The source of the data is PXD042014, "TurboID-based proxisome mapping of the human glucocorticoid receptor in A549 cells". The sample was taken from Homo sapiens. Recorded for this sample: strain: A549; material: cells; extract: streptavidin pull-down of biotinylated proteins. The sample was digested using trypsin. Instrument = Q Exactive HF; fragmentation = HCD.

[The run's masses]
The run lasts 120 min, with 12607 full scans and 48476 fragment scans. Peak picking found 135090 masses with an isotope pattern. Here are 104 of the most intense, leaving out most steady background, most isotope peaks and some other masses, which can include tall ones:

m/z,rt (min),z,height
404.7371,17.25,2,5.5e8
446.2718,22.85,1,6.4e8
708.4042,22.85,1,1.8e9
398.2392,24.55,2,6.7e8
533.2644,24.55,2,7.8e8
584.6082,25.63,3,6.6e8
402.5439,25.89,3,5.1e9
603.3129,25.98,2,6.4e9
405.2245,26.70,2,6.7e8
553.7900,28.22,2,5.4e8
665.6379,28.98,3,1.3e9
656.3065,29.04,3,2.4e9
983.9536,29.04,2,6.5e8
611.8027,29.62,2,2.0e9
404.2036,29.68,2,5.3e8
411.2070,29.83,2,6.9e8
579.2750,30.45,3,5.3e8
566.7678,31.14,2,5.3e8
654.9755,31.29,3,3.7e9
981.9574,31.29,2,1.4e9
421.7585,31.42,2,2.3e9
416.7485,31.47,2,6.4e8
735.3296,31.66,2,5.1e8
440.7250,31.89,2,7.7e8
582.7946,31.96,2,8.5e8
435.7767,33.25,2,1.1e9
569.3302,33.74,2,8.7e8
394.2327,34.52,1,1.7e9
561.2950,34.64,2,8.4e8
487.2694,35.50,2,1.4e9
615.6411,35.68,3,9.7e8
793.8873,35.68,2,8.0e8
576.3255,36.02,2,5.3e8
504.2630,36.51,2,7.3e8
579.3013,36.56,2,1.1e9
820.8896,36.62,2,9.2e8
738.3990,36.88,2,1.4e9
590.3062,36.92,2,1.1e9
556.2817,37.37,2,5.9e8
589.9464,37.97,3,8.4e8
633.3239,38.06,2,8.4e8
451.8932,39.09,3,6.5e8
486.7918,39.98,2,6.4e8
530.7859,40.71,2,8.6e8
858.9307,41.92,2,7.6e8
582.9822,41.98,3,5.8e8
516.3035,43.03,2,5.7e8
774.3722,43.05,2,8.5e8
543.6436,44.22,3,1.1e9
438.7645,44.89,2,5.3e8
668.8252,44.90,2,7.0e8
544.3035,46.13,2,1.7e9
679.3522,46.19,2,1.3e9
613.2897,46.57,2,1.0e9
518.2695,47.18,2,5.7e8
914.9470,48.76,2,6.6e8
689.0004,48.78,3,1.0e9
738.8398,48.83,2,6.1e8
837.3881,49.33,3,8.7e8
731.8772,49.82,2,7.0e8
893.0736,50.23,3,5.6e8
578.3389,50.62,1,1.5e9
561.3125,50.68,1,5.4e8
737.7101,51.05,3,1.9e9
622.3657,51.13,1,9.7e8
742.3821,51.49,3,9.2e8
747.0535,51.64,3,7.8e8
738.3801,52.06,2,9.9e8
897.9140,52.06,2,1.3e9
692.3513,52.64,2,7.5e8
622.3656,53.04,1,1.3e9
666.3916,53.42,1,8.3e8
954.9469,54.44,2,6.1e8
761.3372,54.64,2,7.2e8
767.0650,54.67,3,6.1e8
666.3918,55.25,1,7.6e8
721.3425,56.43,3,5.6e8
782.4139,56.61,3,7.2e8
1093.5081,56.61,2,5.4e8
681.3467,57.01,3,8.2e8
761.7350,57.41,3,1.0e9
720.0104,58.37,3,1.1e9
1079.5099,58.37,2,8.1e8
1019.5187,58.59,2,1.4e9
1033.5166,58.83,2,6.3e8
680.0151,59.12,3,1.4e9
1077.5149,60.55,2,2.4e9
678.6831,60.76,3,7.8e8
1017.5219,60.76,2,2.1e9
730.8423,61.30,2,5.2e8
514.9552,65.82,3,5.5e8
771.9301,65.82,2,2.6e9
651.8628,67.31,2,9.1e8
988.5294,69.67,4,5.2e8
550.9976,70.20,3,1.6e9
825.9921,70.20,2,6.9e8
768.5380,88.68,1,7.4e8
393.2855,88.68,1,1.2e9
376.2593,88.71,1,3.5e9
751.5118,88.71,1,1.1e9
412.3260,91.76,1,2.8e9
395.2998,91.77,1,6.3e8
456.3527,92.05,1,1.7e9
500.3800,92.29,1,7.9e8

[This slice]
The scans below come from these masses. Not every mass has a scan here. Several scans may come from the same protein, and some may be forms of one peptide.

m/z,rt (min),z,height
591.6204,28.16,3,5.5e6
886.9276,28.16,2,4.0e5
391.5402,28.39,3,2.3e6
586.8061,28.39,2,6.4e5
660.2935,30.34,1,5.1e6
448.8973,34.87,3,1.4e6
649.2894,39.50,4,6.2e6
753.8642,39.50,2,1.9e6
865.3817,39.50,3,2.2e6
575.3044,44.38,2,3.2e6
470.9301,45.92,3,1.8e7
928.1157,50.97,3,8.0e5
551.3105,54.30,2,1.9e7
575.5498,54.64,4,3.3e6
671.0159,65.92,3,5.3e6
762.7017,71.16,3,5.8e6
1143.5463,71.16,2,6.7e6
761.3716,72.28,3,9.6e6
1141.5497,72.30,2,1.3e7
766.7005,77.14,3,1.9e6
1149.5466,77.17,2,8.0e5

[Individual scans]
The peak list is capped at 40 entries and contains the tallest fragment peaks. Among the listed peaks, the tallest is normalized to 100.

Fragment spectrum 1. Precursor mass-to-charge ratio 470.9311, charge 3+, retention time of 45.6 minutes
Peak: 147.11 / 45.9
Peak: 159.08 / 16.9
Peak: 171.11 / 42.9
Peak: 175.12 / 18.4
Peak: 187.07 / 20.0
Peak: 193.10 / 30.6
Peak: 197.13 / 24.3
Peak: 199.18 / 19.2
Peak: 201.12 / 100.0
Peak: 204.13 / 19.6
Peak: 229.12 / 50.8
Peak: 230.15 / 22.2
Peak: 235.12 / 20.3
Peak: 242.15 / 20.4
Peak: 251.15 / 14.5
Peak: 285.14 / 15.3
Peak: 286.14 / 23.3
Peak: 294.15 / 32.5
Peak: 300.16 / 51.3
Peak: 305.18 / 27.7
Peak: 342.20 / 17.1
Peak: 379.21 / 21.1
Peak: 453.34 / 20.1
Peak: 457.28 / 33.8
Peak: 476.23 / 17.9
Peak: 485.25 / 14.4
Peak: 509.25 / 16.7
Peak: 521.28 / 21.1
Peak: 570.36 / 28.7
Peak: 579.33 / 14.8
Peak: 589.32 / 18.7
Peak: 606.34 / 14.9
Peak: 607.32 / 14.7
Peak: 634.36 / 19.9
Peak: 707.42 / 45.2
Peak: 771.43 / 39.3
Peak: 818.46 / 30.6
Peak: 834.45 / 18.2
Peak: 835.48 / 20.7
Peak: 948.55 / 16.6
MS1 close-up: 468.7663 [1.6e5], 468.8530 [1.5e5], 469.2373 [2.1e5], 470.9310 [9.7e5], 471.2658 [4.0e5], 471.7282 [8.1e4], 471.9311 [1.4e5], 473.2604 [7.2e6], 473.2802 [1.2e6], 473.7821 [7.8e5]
Candidate sequences: {"VADLLQHINLM[+15.9949]K": "firm, 99%"}
From: Receptor-type tyrosine-protein phosphatase kappa (PTPRK, Q15262)
Explained peaks:
147.11 y1
171.11 b2
230.15 y2-CH4SO
286.14 b3
294.15 y2
300.16 ADL internal
342.20 DLL internal
379.21 LQH internal
457.28 y4-CH4SO
521.28 y4
570.36 y5-CH4SO
634.36 y5
707.42 y6-CH4SO
771.43 y6
835.48 y7-CH4SO

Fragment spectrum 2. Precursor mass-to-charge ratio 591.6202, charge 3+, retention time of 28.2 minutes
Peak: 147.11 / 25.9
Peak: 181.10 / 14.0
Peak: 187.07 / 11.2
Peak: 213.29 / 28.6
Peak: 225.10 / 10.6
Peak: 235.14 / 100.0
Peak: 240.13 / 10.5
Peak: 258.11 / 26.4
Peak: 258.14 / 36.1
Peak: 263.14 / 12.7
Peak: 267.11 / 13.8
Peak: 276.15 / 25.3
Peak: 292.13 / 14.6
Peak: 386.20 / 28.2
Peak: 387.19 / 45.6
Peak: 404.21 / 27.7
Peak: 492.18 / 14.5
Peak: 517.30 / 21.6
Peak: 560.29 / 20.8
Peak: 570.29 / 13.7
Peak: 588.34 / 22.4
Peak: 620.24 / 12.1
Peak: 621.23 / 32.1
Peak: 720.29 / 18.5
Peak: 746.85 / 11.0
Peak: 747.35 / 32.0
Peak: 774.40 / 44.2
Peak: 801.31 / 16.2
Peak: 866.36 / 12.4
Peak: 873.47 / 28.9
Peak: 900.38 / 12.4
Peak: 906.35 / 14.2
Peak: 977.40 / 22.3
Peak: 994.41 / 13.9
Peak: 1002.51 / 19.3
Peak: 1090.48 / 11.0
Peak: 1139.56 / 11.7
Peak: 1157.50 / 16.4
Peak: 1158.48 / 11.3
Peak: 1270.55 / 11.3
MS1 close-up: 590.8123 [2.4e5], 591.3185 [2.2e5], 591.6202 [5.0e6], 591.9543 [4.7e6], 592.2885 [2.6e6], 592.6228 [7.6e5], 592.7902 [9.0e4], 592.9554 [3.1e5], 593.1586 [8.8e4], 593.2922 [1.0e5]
Candidate sequences: {"VYQNEHEVGEAIQEK": "firm, 99%"}
From: Aldo-keto reductase family 1 member B10 (AKR1B10, O60218)
Explained peaks:
147.11 y1
187.07 GE internal
235.14 a2
258.11 QE internal
258.14 y2-H2O
263.14 b2
267.11 EH internal
276.15 y2
292.13 YQ internal
386.20 y3-H2O
387.19 y3-NH3
404.21 y3
517.30 y4
570.29 y10²⁺
588.34 y5
746.85 y13-H2O²⁺
747.35 y13-NH3²⁺
774.40 y7
873.47 y8
900.38 b7
1002.51 y9
1139.56 y10

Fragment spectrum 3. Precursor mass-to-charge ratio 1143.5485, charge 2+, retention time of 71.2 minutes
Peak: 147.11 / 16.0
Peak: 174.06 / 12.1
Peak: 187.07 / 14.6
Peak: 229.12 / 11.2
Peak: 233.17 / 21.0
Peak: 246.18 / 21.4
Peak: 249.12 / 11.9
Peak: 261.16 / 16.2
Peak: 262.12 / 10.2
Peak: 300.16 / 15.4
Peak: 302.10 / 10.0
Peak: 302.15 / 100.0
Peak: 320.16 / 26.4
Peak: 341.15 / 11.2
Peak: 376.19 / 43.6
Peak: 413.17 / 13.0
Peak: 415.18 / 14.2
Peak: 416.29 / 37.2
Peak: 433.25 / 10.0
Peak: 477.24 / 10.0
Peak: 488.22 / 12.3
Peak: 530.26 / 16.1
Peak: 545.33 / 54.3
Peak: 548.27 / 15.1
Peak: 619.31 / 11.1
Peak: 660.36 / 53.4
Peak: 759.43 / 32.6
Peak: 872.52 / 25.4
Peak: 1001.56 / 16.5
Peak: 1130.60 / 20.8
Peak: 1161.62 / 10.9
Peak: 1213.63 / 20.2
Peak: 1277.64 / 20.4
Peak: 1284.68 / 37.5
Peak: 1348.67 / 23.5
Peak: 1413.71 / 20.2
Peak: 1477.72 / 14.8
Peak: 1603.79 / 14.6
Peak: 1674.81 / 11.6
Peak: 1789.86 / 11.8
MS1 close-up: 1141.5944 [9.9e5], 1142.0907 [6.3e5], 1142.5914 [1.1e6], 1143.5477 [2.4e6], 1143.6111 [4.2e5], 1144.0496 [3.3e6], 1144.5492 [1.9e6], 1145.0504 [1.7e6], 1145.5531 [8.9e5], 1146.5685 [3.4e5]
Candidate sequences: {"ATFLDAW[+3.9949]EAM[+15.9949]EELVDEGLVK": "good, 90%"}
From: Aldo-keto reductase family 1 member B10 (AKR1B10, O60218)
Explained peaks:
147.11 y1
187.07 DA internal
229.12 LD internal
233.17 FL-CO internal
246.18 y2
249.12 TF internal
261.16 FL internal
262.12 AW[+3.9949] internal
300.16 LDA internal
302.10 DEG internal
302.15 b3-H2O
320.16 b3
376.19 FLD internal
415.18 DEGL internal
416.29 y4
433.25 b4
477.24 TFLD internal
530.26 b5-H2O
545.33 y5
548.27 b5
619.31 b6
660.36 y6
759.43 y7
872.52 y8
1001.56 y9
1130.60 y10
1213.63 y11-CH4SO
1277.64 y11
1284.68 y12-CH4SO
1348.67 y12
1413.71 y13-CH4SO
1477.72 y13
1603.79 y14-CH4SO
1789.86 y16-CH4SO

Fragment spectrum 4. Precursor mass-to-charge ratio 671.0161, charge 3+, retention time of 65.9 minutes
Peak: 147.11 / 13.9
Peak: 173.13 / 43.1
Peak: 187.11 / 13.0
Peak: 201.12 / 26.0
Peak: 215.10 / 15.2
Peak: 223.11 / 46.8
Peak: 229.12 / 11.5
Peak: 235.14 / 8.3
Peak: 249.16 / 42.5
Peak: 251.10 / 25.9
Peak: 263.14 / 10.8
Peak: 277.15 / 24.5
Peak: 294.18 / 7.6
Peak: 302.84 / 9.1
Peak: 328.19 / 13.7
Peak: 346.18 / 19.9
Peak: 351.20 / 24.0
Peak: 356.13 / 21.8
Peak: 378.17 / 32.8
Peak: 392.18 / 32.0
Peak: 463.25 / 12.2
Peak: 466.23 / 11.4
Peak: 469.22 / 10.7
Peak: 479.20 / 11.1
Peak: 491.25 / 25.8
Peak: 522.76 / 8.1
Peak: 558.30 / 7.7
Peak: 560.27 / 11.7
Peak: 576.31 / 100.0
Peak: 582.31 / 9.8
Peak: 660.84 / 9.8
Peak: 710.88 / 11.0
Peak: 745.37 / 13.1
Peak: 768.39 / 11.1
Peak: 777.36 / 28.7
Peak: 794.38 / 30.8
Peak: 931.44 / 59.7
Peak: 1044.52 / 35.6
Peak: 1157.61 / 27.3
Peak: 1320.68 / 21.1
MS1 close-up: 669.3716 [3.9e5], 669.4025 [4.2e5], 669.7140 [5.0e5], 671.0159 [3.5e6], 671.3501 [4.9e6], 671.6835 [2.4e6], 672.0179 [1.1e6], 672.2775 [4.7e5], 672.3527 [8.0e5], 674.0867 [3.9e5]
Candidate sequences: {"LSYLDVYLIHW[+31.9898]PQGFK": "good, 90%"}
From: Aldo-keto reductase family 1 member B10 (AKR1B10, O60218) (or a close relative)
Explained peaks:
147.11 y1
173.13 a2
187.11 DV-CO internal
201.12 b2
215.10 DV internal
223.11 SY-CO internal
229.12 LD internal
235.14 VY-CO internal
251.10 SY internal
263.14 VY internal
277.15 y2-NH3
294.18 y2
328.19 LDV internal
346.18 b3-H2O
351.20 y3
356.13 HW[+31.9898] internal
378.17 DVY internal
392.18 YLD internal
466.23 y7²⁺
469.22 IHW[+31.9898] internal
491.25 YLDV internal
522.76 y8²⁺
576.31 y5
660.84 y10²⁺
777.36 y6-NH3
794.38 y6
931.44 y7
1044.52 y8
1157.61 y9
1320.68 y10

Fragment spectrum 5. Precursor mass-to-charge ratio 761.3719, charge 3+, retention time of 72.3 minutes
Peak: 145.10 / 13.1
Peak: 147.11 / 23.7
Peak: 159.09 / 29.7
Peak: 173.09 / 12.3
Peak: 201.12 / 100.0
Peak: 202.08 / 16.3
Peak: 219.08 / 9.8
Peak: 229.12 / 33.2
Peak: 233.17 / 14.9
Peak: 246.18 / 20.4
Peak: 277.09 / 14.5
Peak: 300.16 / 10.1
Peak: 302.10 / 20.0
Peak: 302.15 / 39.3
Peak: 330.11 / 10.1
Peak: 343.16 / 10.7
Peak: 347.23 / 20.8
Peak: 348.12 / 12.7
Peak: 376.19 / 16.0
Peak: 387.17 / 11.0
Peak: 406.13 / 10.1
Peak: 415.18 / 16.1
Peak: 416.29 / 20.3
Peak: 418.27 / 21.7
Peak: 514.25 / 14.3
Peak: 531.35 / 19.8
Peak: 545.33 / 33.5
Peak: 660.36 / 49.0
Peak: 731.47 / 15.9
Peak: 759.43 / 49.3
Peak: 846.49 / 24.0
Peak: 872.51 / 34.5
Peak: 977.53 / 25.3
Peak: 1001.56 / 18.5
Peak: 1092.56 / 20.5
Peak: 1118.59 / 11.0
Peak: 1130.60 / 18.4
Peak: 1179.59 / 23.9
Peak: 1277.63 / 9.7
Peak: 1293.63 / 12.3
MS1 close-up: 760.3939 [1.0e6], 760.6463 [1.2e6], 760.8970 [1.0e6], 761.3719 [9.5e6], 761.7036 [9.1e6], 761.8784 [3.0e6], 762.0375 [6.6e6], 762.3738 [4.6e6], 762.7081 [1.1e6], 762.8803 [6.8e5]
Against scan 3, this peptide measures about 3.99 Da lighter. Shared peaks include that scan's y4, y5, y6, y7, y8, y9, y10 and y11.
Candidate sequences: {"ATFLDAWEAM[+15.9949]EELVDEGLVK": "firm, 99%"}
From: Aldo-keto reductase family 1 member B10 (AKR1B10, O60218)
Explained peaks:
145.10 a2
147.11 y1
159.09 imm(W)
173.09 b2
201.12 LD-CO internal
219.08 AM[+15.9949] internal
229.12 LD internal
246.18 y2
277.09 M[+15.9949]E internal
300.16 LDA internal
302.10 DEG internal
302.15 b3-H2O
330.11 EAM[+15.9949]-H2O internal
348.12 EAM[+15.9949] internal
376.19 FLD internal
387.17 AWE internal
406.13 M[+15.9949]EE internal
415.18 DEGL internal
416.29 y4
545.33 y5
660.36 y6
759.43 y7
872.51 y8
1001.56 y9
1130.60 y10
1277.63 y11

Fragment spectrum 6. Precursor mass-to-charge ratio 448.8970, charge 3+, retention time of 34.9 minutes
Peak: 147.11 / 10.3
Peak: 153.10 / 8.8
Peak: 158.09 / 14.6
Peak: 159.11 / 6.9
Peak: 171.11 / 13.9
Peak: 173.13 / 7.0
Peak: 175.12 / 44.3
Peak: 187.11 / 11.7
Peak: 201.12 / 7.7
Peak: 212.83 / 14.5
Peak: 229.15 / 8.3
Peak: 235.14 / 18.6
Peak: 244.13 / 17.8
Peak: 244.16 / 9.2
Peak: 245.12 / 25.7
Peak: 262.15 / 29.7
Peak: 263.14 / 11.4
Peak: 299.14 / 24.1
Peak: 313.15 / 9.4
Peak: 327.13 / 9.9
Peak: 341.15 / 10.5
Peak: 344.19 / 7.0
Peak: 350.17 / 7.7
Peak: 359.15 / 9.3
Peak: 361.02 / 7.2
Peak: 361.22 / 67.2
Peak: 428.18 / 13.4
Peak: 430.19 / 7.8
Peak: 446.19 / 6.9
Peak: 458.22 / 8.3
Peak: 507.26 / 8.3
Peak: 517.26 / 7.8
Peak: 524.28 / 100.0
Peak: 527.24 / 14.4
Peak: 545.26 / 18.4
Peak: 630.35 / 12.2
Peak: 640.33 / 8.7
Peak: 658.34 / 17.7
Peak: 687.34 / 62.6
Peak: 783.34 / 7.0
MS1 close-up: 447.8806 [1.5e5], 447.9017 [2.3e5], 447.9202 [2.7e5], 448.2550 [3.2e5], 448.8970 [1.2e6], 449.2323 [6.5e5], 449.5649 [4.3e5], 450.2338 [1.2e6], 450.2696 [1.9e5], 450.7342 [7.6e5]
Candidate sequences: {"KDDVSIYYVSR": "firm, 99%"}
From: Long-chain fatty acid transport protein 2 (SLC27A2, O14975)
Explained peaks:
158.09 y1-NH3
159.11 VS-CO internal
173.13 SI-CO internal
175.12 y1
187.11 VS internal
201.12 SI internal
235.14 YV-CO internal
244.13 b2
245.12 y2-NH3
262.15 y2
263.14 YV internal
299.14 YY-CO internal
327.13 YY internal
341.15 b3-H2O
344.19 y3-NH3
350.17 YVS internal
359.15 b3
361.22 y3
458.22 b4
517.26 a5
524.28 y4
527.24 b5-H2O
545.26 b5
630.35 a6
640.33 b6-H2O
658.34 b6
687.34 y5

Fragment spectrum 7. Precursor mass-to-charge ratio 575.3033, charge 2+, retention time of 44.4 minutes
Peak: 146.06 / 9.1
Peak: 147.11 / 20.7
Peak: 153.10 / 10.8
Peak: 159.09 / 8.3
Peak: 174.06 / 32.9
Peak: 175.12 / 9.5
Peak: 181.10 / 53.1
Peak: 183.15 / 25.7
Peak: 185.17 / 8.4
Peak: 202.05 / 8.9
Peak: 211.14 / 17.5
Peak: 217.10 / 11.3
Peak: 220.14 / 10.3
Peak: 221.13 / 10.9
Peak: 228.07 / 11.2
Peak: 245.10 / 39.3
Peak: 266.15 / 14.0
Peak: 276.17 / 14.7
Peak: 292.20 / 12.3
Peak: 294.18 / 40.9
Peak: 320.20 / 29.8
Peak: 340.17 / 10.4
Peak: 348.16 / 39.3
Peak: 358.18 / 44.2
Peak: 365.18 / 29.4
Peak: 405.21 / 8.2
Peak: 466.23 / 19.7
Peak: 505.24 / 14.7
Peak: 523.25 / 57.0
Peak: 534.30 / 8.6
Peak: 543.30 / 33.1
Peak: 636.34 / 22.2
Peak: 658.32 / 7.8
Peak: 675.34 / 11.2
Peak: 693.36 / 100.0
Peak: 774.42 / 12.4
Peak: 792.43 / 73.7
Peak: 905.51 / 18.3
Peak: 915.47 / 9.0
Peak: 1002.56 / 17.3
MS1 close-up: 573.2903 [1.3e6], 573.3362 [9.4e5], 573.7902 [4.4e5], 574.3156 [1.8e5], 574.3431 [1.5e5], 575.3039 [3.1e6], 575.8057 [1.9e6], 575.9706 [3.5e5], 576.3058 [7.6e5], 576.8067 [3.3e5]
Candidate sequences: {"M[+15.9949]PIVGLGTW[+31.9898]K": "good, 90%"}
From: Aldo-keto reductase family 1 member B10 (AKR1B10, O60218)
Explained peaks:
147.11 y1
159.09 imm(W)
181.10 b2-CH4SO
183.15 PI-CO internal
211.14 PI internal
217.10 a2
245.10 b2
294.18 b3-CH4SO
340.17 b3-H2O
348.16 y2-NH3
358.18 b3
365.18 y2
466.23 y3
505.24 y4-H2O
523.25 y4
543.30 precursor-CH4SO²⁺
636.34 y5
675.34 y6-H2O
693.36 y6
774.42 y7-H2O
792.43 y7
905.51 y8
1002.56 y9

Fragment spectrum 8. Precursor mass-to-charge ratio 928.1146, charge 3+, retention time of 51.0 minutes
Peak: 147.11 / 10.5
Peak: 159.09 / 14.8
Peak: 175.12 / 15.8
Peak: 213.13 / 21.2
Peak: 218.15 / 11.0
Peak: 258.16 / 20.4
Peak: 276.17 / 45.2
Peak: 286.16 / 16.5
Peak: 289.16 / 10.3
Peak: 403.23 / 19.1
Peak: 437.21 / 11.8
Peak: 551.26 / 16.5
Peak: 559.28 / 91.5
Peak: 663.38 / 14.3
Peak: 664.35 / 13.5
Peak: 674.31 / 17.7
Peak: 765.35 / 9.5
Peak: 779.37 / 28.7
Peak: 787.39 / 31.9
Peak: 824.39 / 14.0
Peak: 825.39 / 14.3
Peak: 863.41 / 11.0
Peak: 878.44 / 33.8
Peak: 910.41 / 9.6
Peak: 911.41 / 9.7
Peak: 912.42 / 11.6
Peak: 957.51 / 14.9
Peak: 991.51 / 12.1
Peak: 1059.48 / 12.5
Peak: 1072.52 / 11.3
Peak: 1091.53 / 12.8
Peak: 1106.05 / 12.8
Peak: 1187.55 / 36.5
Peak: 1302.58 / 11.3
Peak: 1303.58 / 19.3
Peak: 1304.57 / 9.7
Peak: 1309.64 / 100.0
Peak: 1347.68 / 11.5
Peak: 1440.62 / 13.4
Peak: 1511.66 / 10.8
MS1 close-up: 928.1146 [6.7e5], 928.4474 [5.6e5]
Candidate sequences: {"GTHLCSTTPDRPPPSQASSHHHHHR via the M+2 peak": "tentative, 45%", "HSSQIEGVRQM[+15.9949]HNNAPRSQMATER via the M+2 peak": "speculative, 5%"}
The evidence is split between these peptides.
From: Voltage-dependent N-type calcium channel subunit alpha-1B (CACNA1B, Q00975), if the peptide is right
Explained peaks for the leading candidate:
175.12 y1
765.35 b15-H2O²⁺
1091.53 y19²⁺
1302.58 y11-H2O
1303.58 b24²⁺

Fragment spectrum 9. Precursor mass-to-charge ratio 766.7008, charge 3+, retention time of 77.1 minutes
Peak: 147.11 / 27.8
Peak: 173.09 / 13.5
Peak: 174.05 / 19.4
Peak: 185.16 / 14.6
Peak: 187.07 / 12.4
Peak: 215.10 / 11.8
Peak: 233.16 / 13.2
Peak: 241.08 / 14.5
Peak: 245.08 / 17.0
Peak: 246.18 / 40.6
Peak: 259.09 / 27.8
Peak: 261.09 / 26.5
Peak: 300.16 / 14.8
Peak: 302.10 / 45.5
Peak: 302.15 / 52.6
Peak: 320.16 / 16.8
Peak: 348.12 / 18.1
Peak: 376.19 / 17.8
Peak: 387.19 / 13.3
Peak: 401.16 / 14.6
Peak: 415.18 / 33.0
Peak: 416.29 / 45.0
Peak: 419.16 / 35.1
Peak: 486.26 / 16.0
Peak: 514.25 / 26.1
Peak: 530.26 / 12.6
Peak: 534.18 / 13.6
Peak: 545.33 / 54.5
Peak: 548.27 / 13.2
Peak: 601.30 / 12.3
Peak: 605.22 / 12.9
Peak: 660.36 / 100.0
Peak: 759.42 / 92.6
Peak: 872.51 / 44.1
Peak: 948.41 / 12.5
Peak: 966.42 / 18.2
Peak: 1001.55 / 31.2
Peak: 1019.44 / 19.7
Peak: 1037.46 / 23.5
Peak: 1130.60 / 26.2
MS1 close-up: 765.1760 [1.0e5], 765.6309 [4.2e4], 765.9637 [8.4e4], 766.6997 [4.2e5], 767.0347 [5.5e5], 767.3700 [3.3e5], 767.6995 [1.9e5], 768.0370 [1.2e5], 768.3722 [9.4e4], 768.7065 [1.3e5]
Against scan 5, this peptide measures about 15.99 Da heavier. The peaks in common include scan 5's y2, y4, y5, y6, y7, y8, y9 and y10.
Candidate sequences: {"ATFLDAW[+31.9898]EAMEELVDEGLVK": "good, 85%"}
From: Aldo-keto reductase family 1 member B10 (AKR1B10, O60218)
Explained peaks:
147.11 y1
173.09 b2
187.07 DA internal
215.10 VD internal
241.08 EE-H2O internal
245.08 DE internal
246.18 y2
259.09 EE internal
261.09 ME internal
300.16 LDA internal
302.10 DEG internal
302.15 b3-H2O
320.16 b3
348.12 W[+31.9898]E internal
376.19 FLD internal
401.16 VDEG internal
415.18 DEGL internal
416.29 y4
419.16 AW[+31.9898]E internal
530.26 b5-H2O
534.18 DAW[+31.9898]E internal
545.33 y5
548.27 b5
601.30 b6-H2O
660.36 y6
759.42 y7
872.51 y8
948.41 b8-H2O
966.42 b8
1001.55 y9
1019.44 b9-H2O
1037.46 b9
1130.60 y10

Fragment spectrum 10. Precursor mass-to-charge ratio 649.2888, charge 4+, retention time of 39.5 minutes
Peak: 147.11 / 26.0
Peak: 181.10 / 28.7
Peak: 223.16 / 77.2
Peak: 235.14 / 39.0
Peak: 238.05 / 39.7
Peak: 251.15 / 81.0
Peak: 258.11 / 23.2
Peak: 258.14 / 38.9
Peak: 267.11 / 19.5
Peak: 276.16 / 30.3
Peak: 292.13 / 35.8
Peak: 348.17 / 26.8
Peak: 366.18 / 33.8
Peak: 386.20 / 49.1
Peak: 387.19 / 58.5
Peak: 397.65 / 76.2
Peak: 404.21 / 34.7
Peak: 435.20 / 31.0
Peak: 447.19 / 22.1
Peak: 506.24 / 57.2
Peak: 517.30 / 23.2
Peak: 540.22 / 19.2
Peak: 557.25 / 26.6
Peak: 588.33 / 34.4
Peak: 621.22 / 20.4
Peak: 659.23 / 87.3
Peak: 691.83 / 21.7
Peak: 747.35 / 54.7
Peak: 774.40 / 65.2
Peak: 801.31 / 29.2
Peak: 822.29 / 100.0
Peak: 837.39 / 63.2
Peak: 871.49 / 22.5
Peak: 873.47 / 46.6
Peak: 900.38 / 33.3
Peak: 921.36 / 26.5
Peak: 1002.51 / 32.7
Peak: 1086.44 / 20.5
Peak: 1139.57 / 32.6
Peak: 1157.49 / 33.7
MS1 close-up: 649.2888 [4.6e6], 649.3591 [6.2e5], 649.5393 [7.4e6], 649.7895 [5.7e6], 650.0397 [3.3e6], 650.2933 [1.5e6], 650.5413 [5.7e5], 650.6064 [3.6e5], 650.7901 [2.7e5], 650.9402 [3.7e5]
Compared with scan 2, this peptide measures about 821.29 Da heavier. Shared peaks include that scan's y1, y2, y3, y5, y7, y8, y9 and y10.
Candidate sequences: {"HIDC[+119.0041]AYVYQNEHEVGEAIQEK": "good, 85%"}
From: Aldo-keto reductase family 1 member B10 (AKR1B10, O60218)
Explained peaks:
147.11 y1
223.16 a2
251.15 b2
258.11 QE internal
258.14 y2-H2O
267.11 EH internal
276.16 y2
292.13 YQ internal
348.17 b3-H2O
366.18 b3
386.20 y3-H2O
387.19 y3-NH3
404.21 y3
588.33 y5
659.23 b5
691.83 y12²⁺
747.35 y13-NH3²⁺
774.40 y7
822.29 b6
837.39 y14²⁺
873.47 y8
921.36 b7
1002.51 y9
1139.57 y10

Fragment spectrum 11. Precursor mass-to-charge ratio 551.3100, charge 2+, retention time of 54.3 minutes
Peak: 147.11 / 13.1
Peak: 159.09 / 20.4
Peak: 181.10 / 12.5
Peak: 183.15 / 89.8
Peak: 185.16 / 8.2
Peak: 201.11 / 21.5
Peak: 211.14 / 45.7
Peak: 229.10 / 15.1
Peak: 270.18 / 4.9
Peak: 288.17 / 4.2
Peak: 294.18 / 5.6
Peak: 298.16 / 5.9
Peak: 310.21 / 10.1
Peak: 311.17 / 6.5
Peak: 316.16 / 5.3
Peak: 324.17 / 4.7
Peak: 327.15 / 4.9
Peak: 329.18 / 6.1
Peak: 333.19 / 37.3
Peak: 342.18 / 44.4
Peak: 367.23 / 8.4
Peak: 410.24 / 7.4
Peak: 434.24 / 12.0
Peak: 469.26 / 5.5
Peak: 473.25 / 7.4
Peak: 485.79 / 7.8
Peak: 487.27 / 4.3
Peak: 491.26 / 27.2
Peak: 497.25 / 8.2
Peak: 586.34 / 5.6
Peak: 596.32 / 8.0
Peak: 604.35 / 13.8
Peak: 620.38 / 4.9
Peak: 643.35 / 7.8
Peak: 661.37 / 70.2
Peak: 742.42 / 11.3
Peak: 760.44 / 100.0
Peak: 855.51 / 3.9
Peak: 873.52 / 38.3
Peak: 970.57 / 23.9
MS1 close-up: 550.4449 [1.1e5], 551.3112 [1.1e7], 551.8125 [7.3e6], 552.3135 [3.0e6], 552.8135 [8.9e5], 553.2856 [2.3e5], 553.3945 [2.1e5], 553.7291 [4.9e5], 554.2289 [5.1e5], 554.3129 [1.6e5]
Candidate sequences: {"MPIVGLGTWK": "firm, 99%"}
From: Aldo-keto reductase family 1 member B10 (AKR1B10, O60218)
Explained peaks:
147.11 y1
159.09 imm(W)
183.15 PI-CO internal
201.11 a2
211.14 PI internal
229.10 b2
270.18 IVG internal
310.21 PIV internal
316.16 y2-NH3
324.17 b3-H2O
329.18 GLGT internal
333.19 y2
342.18 b3
367.23 PIVG internal
434.24 y3
473.25 y4-H2O
485.79 y9²⁺
491.26 y4
586.34 y5-H2O
604.35 y5
643.35 y6-H2O
661.37 y6
742.42 y7-H2O
760.44 y7
855.51 y8-H2O
873.52 y8
970.57 y9

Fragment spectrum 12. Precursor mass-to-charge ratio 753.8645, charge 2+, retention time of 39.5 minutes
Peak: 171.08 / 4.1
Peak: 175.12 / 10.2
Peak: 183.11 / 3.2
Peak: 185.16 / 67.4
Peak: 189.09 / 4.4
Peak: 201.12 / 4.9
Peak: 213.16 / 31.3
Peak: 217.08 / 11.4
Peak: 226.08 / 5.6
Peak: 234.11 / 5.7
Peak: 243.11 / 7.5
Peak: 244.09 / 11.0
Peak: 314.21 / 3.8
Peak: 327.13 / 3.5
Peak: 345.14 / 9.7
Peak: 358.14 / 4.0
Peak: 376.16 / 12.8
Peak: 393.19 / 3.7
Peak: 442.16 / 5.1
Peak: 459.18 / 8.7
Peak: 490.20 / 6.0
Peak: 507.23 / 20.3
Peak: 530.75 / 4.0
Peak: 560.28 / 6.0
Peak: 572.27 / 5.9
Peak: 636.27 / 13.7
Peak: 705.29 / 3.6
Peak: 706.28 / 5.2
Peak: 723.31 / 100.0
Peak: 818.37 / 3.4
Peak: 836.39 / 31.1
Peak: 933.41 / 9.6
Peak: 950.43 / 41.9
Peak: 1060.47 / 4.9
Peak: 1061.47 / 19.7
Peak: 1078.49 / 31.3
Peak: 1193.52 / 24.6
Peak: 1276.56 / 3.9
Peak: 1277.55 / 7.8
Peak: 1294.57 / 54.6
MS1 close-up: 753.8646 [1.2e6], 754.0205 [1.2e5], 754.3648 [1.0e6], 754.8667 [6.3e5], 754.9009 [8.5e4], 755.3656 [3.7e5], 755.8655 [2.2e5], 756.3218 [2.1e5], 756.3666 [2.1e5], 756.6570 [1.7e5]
Candidate sequences: {"LVTDQNISENW[+31.9898]R": "good, 90%"}
From: Low molecular weight phosphotyrosine protein phosphatase (ACP1, P24666)
Explained peaks:
175.12 y1
183.11 VT-H2O internal
185.16 a2
189.09 TD-CO internal
201.12 VT internal
213.16 b2
217.08 TD internal
243.11 QN internal
244.09 DQ internal
314.21 b3
327.13 TDQ-H2O internal
345.14 TDQ internal
358.14 DQN internal
376.16 y2-NH3
393.19 y2
459.18 TDQN internal
490.20 y3-NH3
507.23 y3
530.75 y8-H2O²⁺
636.27 y4
705.29 y5-H2O
706.28 y5-NH3
723.31 y5
818.37 y6-H2O
836.39 y6
933.41 y7-NH3
950.43 y7
1061.47 y8-NH3
1078.49 y8
1193.52 y9
1276.56 y10-H2O
1277.55 y10-NH3
1294.57 y10

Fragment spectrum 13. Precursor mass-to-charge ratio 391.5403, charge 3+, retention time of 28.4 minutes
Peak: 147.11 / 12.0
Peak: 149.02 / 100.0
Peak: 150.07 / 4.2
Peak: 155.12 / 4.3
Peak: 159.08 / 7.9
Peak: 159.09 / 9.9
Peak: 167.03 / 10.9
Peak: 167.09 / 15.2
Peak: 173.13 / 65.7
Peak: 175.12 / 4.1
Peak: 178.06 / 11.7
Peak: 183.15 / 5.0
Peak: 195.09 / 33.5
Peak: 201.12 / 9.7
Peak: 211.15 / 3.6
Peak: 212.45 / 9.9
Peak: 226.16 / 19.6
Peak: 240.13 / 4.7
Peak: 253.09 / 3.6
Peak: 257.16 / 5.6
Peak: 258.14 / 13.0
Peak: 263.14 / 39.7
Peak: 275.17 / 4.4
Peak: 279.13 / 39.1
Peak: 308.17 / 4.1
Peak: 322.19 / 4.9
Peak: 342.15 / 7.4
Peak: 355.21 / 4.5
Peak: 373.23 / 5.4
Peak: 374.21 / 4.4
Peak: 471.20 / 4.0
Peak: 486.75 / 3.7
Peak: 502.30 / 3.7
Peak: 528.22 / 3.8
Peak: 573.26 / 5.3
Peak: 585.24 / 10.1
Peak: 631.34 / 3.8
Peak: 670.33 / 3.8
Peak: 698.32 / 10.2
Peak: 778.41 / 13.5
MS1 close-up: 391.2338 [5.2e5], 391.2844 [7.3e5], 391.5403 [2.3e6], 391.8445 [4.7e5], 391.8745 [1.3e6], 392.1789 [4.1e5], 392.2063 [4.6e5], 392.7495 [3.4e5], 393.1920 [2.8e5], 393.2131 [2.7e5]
Candidate sequences: {"SLGHFENLQK": "firm, 99%"}
From: Cip1-interacting zinc finger protein (CIZ1, Q9ULV3)
Explained peaks:
147.11 y1
173.13 a2
201.12 b2
240.13 b3-H2O
258.14 b3
275.17 y2
308.17 LGH internal
342.15 GHF internal
471.20 GHFE internal
486.75 y8²⁺
502.30 y4
528.22 HFEN internal
631.34 y5
778.41 y6

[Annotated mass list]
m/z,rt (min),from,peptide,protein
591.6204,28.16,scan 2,VYQNEHEVGEAIQEK,AKR1B10
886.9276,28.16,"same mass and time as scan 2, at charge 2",VYQNEHEVGEAIQEK,AKR1B10
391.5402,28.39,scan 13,SLGHFENLQK,CIZ1
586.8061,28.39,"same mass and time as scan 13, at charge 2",SLGHFENLQK,CIZ1
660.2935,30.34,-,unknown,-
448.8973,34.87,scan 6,KDDVSIYYVSR,SLC27A2
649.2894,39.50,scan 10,HIDC[+119.0041]AYVYQNEHEVGEAIQEK,AKR1B10
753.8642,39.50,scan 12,LVTDQNISENW[+31.9898]R,ACP1
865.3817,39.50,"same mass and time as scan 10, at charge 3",HIDC[+119.0041]AYVYQNEHEVGEAIQEK,AKR1B10
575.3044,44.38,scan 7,M[+15.9949]PIVGLGTW[+31.9898]K,AKR1B10
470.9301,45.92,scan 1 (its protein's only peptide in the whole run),VADLLQHINLM[+15.9949]K,PTPRK (rests on one peptide)
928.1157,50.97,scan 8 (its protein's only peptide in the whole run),GTHLCSTTPDRPPPSQASSHHHHHR via the M+2 peak (only a guess),"CACNA1B, if the peptide is right (rests on one peptide)"
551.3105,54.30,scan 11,MPIVGLGTWK,AKR1B10
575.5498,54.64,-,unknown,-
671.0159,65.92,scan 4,LSYLDVYLIHW[+31.9898]PQGFK,AKR1B10 (or a close relative)
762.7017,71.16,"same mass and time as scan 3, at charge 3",ATFLDAW[+3.9949]EAM[+15.9949]EELVDEGLVK,AKR1B10
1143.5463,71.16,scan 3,ATFLDAW[+3.9949]EAM[+15.9949]EELVDEGLVK,AKR1B10
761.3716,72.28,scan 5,ATFLDAWEAM[+15.9949]EELVDEGLVK,AKR1B10
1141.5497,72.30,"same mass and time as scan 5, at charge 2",ATFLDAWEAM[+15.9949]EELVDEGLVK,AKR1B10
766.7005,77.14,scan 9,ATFLDAW[+31.9898]EAMEELVDEGLVK,AKR1B10
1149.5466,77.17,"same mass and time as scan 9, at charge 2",ATFLDAW[+31.9898]EAMEELVDEGLVK,AKR1B10

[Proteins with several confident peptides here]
- Scans 2, 3, 4, 5, 7, 9, 10 and 11: 5 peptides of Aldo-keto reductase family 1 member B10 (AKR1B10, O60218). These scans cover residues 13-22, 42-62, 102-117 and 136-155 of its 316 residues. 1 of the peptides could also come from a close relative.